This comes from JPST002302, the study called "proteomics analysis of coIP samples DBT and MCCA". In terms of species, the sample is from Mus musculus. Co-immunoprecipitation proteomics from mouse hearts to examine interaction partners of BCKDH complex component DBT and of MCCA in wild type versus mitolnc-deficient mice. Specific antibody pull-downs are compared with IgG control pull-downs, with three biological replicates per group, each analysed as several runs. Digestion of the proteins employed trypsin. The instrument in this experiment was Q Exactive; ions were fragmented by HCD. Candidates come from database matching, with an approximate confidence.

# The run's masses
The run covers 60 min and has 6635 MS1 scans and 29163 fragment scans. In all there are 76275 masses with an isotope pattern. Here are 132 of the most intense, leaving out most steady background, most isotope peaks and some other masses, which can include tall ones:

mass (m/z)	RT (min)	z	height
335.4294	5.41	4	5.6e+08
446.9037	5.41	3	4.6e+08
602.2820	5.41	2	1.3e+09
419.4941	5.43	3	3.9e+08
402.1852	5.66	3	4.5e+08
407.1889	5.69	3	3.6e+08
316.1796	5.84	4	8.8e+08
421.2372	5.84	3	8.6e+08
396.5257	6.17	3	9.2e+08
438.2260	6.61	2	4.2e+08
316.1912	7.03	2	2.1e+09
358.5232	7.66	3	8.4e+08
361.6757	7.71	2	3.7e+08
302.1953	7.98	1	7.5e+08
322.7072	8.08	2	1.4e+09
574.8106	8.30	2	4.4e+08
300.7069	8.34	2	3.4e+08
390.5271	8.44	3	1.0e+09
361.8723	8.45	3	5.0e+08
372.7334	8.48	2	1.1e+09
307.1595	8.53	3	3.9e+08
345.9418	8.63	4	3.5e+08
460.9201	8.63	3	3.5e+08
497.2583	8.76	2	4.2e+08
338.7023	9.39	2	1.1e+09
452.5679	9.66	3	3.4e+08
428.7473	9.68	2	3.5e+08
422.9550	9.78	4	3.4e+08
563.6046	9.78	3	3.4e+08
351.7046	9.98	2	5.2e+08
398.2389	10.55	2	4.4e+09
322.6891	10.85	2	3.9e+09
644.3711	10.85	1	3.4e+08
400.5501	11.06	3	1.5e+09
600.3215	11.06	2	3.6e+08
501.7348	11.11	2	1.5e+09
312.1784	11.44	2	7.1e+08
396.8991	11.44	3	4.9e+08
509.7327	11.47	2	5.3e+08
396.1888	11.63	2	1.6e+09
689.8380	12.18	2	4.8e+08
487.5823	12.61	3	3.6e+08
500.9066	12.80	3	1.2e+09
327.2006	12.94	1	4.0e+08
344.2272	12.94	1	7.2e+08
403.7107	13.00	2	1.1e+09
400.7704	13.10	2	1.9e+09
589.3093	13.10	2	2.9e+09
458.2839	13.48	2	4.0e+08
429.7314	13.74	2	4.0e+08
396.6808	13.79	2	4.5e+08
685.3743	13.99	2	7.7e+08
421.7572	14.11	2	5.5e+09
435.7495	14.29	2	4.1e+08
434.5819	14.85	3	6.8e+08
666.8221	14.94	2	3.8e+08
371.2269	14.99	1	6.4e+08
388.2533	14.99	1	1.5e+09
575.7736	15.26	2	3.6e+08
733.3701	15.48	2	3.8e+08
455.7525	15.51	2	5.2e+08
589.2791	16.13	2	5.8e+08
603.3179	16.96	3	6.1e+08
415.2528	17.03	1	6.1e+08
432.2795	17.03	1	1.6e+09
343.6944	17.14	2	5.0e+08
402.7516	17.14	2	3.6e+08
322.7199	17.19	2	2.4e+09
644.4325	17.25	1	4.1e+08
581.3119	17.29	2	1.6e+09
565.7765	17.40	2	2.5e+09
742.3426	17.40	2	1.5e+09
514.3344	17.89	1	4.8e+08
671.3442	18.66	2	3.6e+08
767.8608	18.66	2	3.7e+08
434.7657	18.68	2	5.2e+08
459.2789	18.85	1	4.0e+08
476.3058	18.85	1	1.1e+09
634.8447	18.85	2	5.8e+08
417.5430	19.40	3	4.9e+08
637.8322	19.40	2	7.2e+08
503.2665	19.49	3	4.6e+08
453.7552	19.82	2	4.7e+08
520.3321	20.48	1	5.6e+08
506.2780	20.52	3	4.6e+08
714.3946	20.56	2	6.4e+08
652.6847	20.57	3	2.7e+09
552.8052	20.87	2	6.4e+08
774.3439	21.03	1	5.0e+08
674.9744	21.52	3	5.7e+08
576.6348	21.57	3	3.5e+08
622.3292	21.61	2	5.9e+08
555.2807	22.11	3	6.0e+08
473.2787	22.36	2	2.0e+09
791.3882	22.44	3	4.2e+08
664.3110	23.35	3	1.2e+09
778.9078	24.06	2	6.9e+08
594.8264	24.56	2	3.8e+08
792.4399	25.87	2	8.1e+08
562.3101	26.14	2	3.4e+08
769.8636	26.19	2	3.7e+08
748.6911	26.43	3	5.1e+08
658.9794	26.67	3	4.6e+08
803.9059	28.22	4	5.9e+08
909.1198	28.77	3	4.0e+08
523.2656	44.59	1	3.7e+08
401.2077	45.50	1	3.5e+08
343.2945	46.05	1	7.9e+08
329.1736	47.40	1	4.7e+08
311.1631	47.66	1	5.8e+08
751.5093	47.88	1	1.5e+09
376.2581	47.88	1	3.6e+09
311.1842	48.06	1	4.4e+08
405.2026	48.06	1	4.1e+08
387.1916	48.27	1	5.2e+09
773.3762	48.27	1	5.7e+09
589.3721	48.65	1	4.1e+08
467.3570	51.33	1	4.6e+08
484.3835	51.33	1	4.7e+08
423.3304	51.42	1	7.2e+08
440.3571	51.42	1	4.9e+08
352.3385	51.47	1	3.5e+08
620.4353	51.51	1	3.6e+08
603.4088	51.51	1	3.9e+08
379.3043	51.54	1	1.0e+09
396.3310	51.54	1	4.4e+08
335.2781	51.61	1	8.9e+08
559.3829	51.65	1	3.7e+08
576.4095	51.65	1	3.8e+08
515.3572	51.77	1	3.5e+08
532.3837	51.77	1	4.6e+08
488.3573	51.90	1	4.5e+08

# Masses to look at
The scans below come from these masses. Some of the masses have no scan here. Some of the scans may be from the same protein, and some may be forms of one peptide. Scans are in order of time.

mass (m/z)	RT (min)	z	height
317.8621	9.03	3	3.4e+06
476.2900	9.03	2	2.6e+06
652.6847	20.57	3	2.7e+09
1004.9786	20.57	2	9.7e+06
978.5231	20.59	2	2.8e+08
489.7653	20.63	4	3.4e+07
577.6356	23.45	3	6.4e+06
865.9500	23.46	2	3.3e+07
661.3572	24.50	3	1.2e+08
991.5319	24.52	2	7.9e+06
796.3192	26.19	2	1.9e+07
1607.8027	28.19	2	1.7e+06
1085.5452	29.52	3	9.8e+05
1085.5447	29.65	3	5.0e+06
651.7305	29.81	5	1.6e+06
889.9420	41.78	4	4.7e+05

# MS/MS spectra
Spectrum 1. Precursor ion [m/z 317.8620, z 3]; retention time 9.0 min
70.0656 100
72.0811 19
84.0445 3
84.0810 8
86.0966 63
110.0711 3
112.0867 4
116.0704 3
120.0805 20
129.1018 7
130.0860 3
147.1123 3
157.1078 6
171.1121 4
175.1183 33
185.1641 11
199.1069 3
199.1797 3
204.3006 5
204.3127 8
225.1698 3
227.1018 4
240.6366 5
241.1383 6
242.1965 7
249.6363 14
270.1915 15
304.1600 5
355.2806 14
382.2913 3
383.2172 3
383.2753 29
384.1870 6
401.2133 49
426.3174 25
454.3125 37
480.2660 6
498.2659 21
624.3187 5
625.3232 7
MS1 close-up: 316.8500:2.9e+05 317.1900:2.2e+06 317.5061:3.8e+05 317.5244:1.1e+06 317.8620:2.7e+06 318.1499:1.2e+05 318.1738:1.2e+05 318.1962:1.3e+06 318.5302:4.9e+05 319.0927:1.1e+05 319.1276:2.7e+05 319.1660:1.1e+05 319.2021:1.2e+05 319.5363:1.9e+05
Peak identities: {"immonium P": 70.0656, "immonium E-18": 84.0445, "immonium L/I": 86.0966, "immonium R-17": 112.0867, "y1-18": 157.1078, "y1": 175.1183, "PE-28 internal": 199.1069, "PE internal": 227.1018, "a2": 242.1965, "y4^2": 249.6363, "b2": 270.1915, "y2": 304.1600, "a3": 355.2806, "b3": 383.2753, "y3-17": 384.1870, "y3": 401.2133, "a4": 426.3174, "b4": 454.3125, "y4": 498.2659}
Best hit: RIIAPPER (0.99)
Source protein: a variant or close relative of Actin, alpha cardiac muscle 1 (Actc1, P68033)

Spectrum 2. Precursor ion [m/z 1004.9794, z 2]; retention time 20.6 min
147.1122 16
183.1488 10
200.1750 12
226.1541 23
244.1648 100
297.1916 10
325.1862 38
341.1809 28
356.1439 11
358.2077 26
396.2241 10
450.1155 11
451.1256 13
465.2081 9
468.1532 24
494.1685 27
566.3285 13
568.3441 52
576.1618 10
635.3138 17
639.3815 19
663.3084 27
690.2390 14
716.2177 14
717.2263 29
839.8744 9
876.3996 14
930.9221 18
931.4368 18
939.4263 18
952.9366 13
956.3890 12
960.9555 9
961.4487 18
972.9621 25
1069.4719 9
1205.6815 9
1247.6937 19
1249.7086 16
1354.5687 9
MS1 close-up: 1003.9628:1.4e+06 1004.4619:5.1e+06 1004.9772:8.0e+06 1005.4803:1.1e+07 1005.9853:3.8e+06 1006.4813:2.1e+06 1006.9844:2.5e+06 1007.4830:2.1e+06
Peak identities: {"y1": 147.1122, "y2-18": 226.1541, "y2": 244.1648, "PLN internal": 325.1862, "y3-17": 341.1809, "y3": 358.2077, "APLN internal": 396.2241, "b4": 450.1155, "EHPT internal": 465.2081, "y5": 568.3441, "y6": 639.3815, "b6": 716.2177}
Best hit: VAPEEHPTLLTEAPLNPK plus an iron(III) ion in place of three protons (+52.911 Da), site not determined (0.40)
Source protein: Actin, alpha cardiac muscle 1 (Actc1, P68033) (or a close relative), if the peptide is right

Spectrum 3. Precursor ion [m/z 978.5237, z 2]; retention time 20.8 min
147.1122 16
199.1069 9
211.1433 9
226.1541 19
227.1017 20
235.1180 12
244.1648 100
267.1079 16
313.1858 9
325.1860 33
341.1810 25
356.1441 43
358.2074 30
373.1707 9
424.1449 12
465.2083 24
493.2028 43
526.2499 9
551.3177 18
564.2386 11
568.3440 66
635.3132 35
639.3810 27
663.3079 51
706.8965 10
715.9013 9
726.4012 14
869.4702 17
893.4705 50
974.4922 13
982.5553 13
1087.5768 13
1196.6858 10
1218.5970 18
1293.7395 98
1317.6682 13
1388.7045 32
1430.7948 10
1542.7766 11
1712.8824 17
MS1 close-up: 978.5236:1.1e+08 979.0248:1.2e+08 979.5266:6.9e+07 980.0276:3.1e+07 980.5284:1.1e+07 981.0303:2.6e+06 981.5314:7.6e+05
Peak identities: {"y1": 147.1122, "PT internal": 199.1069, "PL internal": 211.1433, "y2-18": 226.1541, "PE internal": 227.1017, "HP internal": 235.1180, "y2": 244.1648, "EH internal": 267.1079, "PLN internal": 325.1860, "y3-17": 341.1810, "PEE internal": 356.1441, "y3": 358.2074, "EHPT internal": 465.2083, "PEEH internal": 493.2028, "b5": 526.2499, "y5-17": 551.3177, "y5": 568.3440, "a6": 635.3132, "y6": 639.3810, "b6": 663.3079, "y13-18^2": 706.8965, "y13^2": 715.9013, "y8": 869.4702, "y16^2": 893.4705, "b9": 974.4922, "y9": 982.5553, "b10": 1087.5768, "y11": 1196.6858, "y12": 1293.7395, "b12": 1317.6682, "b13": 1388.7045, "y13": 1430.7948, "b16": 1712.8824}
Best hit: VAPEEHPTLLTEAPLNPK (0.99)
Source protein: Actin, alpha cardiac muscle 1 (Actc1, P68033) (or a close relative)

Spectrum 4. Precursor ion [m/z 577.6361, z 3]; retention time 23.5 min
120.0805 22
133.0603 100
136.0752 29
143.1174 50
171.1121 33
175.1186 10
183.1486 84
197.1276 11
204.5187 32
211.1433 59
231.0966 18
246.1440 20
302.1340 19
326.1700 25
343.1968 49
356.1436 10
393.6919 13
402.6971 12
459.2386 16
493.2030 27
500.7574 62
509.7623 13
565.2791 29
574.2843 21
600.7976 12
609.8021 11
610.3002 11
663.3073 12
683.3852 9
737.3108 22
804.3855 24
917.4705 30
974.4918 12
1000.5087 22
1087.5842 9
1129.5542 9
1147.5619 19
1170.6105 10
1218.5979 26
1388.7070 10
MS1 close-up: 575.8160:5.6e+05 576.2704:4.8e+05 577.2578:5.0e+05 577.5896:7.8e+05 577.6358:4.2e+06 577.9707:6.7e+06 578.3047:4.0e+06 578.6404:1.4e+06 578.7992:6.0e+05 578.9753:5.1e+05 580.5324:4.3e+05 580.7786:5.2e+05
Relative to scan 3, the neutral mass is about 225.15 Da lighter. Shared peaks include that scan's b6, b9, b10 and b13. Shifted by that mass: that scan's y3 to 133.0603 (y1 here), y5 to 343.1968 (y3 here).
Peak identities: {"y1": 133.0603, "a2": 143.1174, "b2": 171.1121, "y2": 246.1440, "TEA internal": 302.1340, "y3-17": 326.1700, "y3": 343.1968, "PEE internal": 356.1436, "PEEH internal": 493.2030, "b6": 663.3073, "b9": 974.4918, "b10": 1087.5842, "b11-18": 1170.6105, "b13": 1388.7070}
Best hit: VAPEEHPTLLTEAPLN (0.90)
Source protein: Actin, alpha cardiac muscle 1 (Actc1, P68033) (or a close relative)

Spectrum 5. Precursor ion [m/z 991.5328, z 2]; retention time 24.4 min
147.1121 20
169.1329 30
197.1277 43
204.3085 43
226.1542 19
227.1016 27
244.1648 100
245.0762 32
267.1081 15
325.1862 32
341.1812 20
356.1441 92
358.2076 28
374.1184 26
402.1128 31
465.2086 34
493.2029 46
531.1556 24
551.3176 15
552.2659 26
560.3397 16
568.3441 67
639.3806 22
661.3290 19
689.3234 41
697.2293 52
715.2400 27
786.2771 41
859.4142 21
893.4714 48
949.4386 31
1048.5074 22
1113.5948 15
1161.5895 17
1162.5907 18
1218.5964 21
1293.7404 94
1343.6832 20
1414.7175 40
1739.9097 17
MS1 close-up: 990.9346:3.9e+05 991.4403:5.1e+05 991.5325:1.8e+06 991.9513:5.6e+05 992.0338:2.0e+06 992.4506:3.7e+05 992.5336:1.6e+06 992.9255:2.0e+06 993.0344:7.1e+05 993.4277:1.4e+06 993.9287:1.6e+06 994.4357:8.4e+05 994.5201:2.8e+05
Against scan 3, the neutral mass is about 26.02 Da heavier. Shared peaks include that scan's y1, y2, y3, y5, y6, y12 and y16^2. Shifted by that mass: scan 3's b5 to 552.2659, b6 to 689.3234, b10 to 1113.5948, b12 to 1343.6832, b13 to 1414.7175.
Peak identities: {"y1": 147.1121, "a2": 169.1329, "b2": 197.1277, "y2-18": 226.1542, "PE internal": 227.1016, "y2": 244.1648, "EH internal": 267.1081, "PLN internal": 325.1862, "y3-17": 341.1812, "PEE internal": 356.1441, "y3": 358.2076, "EHPT internal": 465.2086, "PEEH internal": 493.2029, "y5-17": 551.3176, "b5": 552.2659, "y5": 568.3441, "y6": 639.3806, "a6": 661.3290, "b6": 689.3234, "y16^2": 893.4714, "b10": 1113.5948, "y12": 1293.7404, "b12": 1343.6832, "b13": 1414.7175}
Best hit: (+26)-VAPEEHPTLLTEAPLNPK (0.85)
Source protein: Actin, alpha cardiac muscle 1 (Actc1, P68033) (or a close relative)

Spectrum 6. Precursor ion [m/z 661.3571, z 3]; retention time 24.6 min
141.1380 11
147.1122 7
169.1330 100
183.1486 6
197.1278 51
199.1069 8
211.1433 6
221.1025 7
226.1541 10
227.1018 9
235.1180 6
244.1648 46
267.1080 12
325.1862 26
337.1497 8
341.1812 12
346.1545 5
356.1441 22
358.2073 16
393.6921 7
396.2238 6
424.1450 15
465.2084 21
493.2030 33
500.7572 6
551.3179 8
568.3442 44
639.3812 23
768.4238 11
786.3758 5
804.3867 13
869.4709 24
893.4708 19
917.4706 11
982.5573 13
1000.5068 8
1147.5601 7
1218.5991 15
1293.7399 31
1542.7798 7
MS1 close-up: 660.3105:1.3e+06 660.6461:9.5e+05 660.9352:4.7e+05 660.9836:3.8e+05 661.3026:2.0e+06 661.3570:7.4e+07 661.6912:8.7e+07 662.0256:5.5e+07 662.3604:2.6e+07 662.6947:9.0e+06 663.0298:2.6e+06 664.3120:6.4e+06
Same neutral mass as scan 5, at another charge and at about the same time. Shared peaks include that scan's b2, y1, y2, y3, y5, y6, y12 and y16^2.
Peak identities: {"y1": 147.1122, "a2": 169.1330, "PL-28 internal": 183.1486, "b2": 197.1278, "PT internal": 199.1069, "PL internal": 211.1433, "y2-18": 226.1541, "PE internal": 227.1018, "HP internal": 235.1180, "y2": 244.1648, "EH internal": 267.1080, "PLN internal": 325.1862, "y3-17": 341.1812, "PEE internal": 356.1441, "y3": 358.2073, "b7^2": 393.6921, "APLN internal": 396.2238, "EHPT internal": 465.2084, "PEEH internal": 493.2030, "b9^2": 500.7572, "y5-17": 551.3179, "y5": 568.3442, "y6": 639.3812, "y7": 768.4238, "b7": 786.3758, "y8": 869.4709, "y16^2": 893.4708, "y9": 982.5573, "b9": 1000.5068, "y12": 1293.7399}
Best hit: (+26)-VAPEEHPTLLTEAPLNPK (0.85)
Source protein: Actin, alpha cardiac muscle 1 (Actc1, P68033) (or a close relative)

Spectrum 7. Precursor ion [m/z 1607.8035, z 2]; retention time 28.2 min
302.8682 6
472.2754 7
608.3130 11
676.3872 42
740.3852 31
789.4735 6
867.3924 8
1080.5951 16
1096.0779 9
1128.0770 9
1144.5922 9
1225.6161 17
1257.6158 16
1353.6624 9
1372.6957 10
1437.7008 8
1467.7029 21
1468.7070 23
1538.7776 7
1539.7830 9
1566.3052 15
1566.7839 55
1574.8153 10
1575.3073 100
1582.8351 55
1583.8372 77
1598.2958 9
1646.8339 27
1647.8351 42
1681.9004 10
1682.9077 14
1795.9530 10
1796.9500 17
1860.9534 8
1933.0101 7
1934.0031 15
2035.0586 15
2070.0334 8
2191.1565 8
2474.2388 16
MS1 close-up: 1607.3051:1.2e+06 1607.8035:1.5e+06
Peak identities: {"b5": 472.2754, "y6-64": 676.3872, "y6": 740.3852, "y7-64": 789.4735, "y10-64": 1080.5951, "y10": 1144.5922, "b14": 1353.6624, "y12-64": 1372.6957, "b15": 1467.7029, "b15 M+1": 1468.7070, "a16": 1538.7776, "a16 M+1": 1539.7830, "b16": 1566.7839, "y14-64": 1582.8351, "y14-64 M+1": 1583.8372, "precursor-17^2": 1598.2958, "y14": 1646.8339, "y14 M+1": 1647.8351, "y15-64": 1681.9004, "y15-64 M+1": 1682.9077, "y16-64": 1795.9530, "y16-64 M+1": 1796.9500, "y17-64": 1933.0101, "y17-64 M+1": 1934.0031}
Best hit: TTGIVLDSGDGVTHNVPIYEGYALPHAIM(ox)R via the M+2 peak (0.45); alternatively TTGIVLDSGDGVTHN(deam)VPIYEGYALPHAIM(ox)R via the M+1 peak (0.15)
Source protein: Actin, alpha cardiac muscle 1 (Actc1, P68033) (or a close relative), if the peptide is right

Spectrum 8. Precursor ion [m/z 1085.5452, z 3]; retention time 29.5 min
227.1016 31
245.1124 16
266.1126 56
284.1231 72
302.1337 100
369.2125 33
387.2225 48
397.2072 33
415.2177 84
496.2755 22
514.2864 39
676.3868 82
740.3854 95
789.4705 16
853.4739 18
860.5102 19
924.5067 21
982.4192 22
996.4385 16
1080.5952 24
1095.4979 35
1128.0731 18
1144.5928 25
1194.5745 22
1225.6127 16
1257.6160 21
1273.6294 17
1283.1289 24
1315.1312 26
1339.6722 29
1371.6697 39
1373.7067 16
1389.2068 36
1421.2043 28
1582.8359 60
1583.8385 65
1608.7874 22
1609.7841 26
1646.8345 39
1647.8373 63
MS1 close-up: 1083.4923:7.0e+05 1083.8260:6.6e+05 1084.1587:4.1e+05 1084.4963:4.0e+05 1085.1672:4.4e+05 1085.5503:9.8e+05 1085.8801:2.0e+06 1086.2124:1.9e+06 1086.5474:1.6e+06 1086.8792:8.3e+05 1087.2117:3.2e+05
Peak identities: {"b2-18": 227.1016, "b2": 245.1124, "b3-18": 284.1231, "b3": 302.1337, "a4": 387.2225, "b4-18": 397.2072, "b4": 415.2177, "b5-18": 496.2755, "b5": 514.2864, "y6-64": 676.3868, "y6": 740.3854, "y7-64": 789.4705, "y7": 853.4739, "y8-64": 860.5102, "y8": 924.5067, "y10-64": 1080.5952, "y10": 1144.5928, "y11": 1273.6294, "y14-64": 1582.8359, "y14-64 M+1": 1583.8385, "b16": 1608.7874, "b16 M+1": 1609.7841, "y14": 1646.8345, "y14 M+1": 1647.8373}
Best hit: (ac)-TTGIVLDSGDGVTHNVPIYEGYALPHAIM(ox)R (0.35)
Source protein: Actin, alpha cardiac muscle 1 (Actc1, P68033) (or a close relative), if the peptide is right

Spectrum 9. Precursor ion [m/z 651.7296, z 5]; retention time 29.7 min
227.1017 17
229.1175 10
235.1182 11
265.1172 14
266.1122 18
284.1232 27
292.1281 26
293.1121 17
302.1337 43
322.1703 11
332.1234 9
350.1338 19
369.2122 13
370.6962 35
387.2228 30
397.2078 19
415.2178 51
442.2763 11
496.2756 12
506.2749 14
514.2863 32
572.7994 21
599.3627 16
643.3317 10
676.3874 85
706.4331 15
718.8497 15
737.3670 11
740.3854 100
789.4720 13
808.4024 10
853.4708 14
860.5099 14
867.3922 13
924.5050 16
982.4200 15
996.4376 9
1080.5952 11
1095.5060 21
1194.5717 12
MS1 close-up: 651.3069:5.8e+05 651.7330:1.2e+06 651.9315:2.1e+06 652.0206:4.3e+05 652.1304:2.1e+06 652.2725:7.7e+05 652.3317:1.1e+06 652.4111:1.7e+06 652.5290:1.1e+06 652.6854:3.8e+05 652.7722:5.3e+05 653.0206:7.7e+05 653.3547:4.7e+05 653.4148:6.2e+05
Peak identities: {"b2-18": 227.1017, "LD internal": 229.1175, "PH internal": 235.1182, "YE-28 internal": 265.1172, "b3-18": 284.1232, "GYA internal": 292.1281, "YE internal": 293.1121, "b3": 302.1337, "y5^2": 322.1703, "YEG-18 internal": 332.1234, "YEG internal": 350.1338, "y6^2": 370.6962, "a4": 387.2228, "b4-18": 397.2078, "b4": 415.2178, "y4-64": 442.2763, "b5-18": 496.2756, "y4": 506.2749, "b5": 514.2863, "y10^2": 572.7994, "y5": 643.3317, "y6-64": 676.3874, "y12^2": 718.8497, "y6": 740.3854, "y7-64": 789.4720, "y7": 853.4708, "y8-64": 860.5099, "y8": 924.5050, "y10-64": 1080.5952}
Best hit: (ac)-TTGIVLDSGDGVTHNVPIYEGYALPHAIM(ox)R (0.40)
Source protein: Actin, alpha cardiac muscle 1 (Actc1, P68033) (or a close relative), if the peptide is right

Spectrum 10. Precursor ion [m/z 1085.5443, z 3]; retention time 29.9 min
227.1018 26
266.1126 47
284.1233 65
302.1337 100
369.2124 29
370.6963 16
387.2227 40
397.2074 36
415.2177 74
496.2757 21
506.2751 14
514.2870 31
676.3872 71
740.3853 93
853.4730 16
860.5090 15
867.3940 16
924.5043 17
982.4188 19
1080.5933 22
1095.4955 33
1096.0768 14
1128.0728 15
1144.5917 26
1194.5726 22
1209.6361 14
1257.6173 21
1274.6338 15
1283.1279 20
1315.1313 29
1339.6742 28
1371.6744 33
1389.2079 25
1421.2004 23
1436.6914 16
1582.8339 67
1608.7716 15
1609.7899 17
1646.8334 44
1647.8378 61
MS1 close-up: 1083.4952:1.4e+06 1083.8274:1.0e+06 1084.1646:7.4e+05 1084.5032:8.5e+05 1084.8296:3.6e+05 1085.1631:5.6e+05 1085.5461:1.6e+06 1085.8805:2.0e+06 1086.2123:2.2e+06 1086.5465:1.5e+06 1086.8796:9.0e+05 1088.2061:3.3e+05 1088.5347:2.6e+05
Peak identities: {"b2-18": 227.1018, "b3-18": 284.1233, "b3": 302.1337, "y6^2": 370.6963, "a4": 387.2227, "b4-18": 397.2074, "b4": 415.2177, "b5-18": 496.2757, "y4": 506.2751, "b5": 514.2870, "y6-64": 676.3872, "y6": 740.3853, "y7": 853.4730, "y8-64": 860.5090, "y8": 924.5043, "y10-64": 1080.5933, "y10": 1144.5917, "y11-64": 1209.6361, "y12": 1436.6914, "y14-64": 1582.8339, "b16": 1608.7716, "y14": 1646.8334, "y14 M+1": 1647.8378}
Best hit: (ac)-TTGIVLDSGDGVTHNVPIYEGYALPHAIM(ox)R (0.40)
Source protein: Actin, alpha cardiac muscle 1 (Actc1, P68033) (or a close relative), if the peptide is right

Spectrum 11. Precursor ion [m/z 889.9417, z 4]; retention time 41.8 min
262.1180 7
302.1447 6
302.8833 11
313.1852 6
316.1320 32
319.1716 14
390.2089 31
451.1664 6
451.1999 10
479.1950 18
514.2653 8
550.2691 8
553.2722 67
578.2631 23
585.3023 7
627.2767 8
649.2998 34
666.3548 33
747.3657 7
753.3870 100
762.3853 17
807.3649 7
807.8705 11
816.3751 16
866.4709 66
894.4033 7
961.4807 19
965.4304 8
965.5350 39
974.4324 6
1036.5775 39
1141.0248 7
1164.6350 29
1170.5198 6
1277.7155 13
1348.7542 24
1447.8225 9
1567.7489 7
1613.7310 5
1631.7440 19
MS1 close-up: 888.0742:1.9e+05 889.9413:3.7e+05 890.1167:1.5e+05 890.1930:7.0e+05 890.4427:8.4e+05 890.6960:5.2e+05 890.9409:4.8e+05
Peak identities: {"FN internal": 262.1180, "y3-17": 302.1447, "AIQ internal": 313.1852, "PAM(ox) internal": 316.1320, "y3": 319.1716, "y4": 390.2089, "PAM(ox)Y internal": 479.1950, "y5": 553.2722, "PAM(ox)YV internal": 578.2631, "b10-18^2": 627.2767, "PAM(ox)YVA internal": 649.2998, "y6": 666.3548, "y7": 753.3870, "b13-18^2": 807.3649, "b13-18^2 M+1": 807.8705, "b13^2": 816.3751, "y8": 866.4709, "b7": 894.4033, "b16-17^2": 965.4304, "y9": 965.5350, "y10": 1036.5775, "y11": 1164.6350, "b9": 1170.5198, "y12": 1277.7155, "y13": 1348.7542, "y14": 1447.8225, "b13-18": 1613.7310, "b13": 1631.7440}
Best hit: EKM(diox)TQIMFETFNVPAM(ox)YVAIQAVLSLYASGR (0.40); alternatively EKMTQIM(diox)FETFNVPAM(ox)YVAIQAVLSLYASGR (0.40)
Source protein: Actin, alpha cardiac muscle 1 (Actc1, P68033) (or a close relative)

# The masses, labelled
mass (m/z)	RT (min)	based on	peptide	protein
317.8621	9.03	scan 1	RIIAPPER	a variant or close relative of Actc1
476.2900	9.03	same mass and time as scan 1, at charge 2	RIIAPPER	a variant or close relative of Actc1
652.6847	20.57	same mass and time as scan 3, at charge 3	VAPEEHPTLLTEAPLNPK	Actc1 (or a close relative)
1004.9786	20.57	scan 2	VAPEEHPTLLTEAPLNPK plus an iron(III) ion in place of three protons (+52.911 Da), site not determined (only a guess)	Actc1 (or a close relative), if the peptide is right
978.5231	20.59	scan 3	VAPEEHPTLLTEAPLNPK	Actc1 (or a close relative)
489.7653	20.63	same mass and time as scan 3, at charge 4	VAPEEHPTLLTEAPLNPK	Actc1 (or a close relative)
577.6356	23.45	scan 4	VAPEEHPTLLTEAPLN	Actc1 (or a close relative)
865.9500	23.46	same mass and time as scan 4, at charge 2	VAPEEHPTLLTEAPLN	Actc1 (or a close relative)
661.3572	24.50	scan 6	(+26)-VAPEEHPTLLTEAPLNPK	Actc1 (or a close relative)
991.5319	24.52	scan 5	(+26)-VAPEEHPTLLTEAPLNPK	Actc1 (or a close relative)
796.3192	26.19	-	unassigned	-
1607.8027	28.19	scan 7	TTGIVLDSGDGVTHNVPIYEGYALPHAIM(ox)R via the M+2 peak (only a guess)	Actc1 (or a close relative), if the peptide is right
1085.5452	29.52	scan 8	(ac)-TTGIVLDSGDGVTHNVPIYEGYALPHAIM(ox)R (only a guess)	Actc1 (or a close relative), if the peptide is right
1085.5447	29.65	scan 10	(ac)-TTGIVLDSGDGVTHNVPIYEGYALPHAIM(ox)R (only a guess)	Actc1 (or a close relative), if the peptide is right
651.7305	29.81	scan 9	(ac)-TTGIVLDSGDGVTHNVPIYEGYALPHAIM(ox)R (only a guess)	Actc1 (or a close relative), if the peptide is right
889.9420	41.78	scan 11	EKM(diox)TQIMFETFNVPAM(ox)YVAIQAVLSLYASGR (site uncertain)	Actc1 (or a close relative)

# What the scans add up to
- Scans 1, 3, 4, 5, 6 and 11: 4 peptides of Actin, alpha cardiac muscle 1 (Actc1, P68033) or of its close relatives. Scans 2, 7, 8, 9 and 10 may belong here too.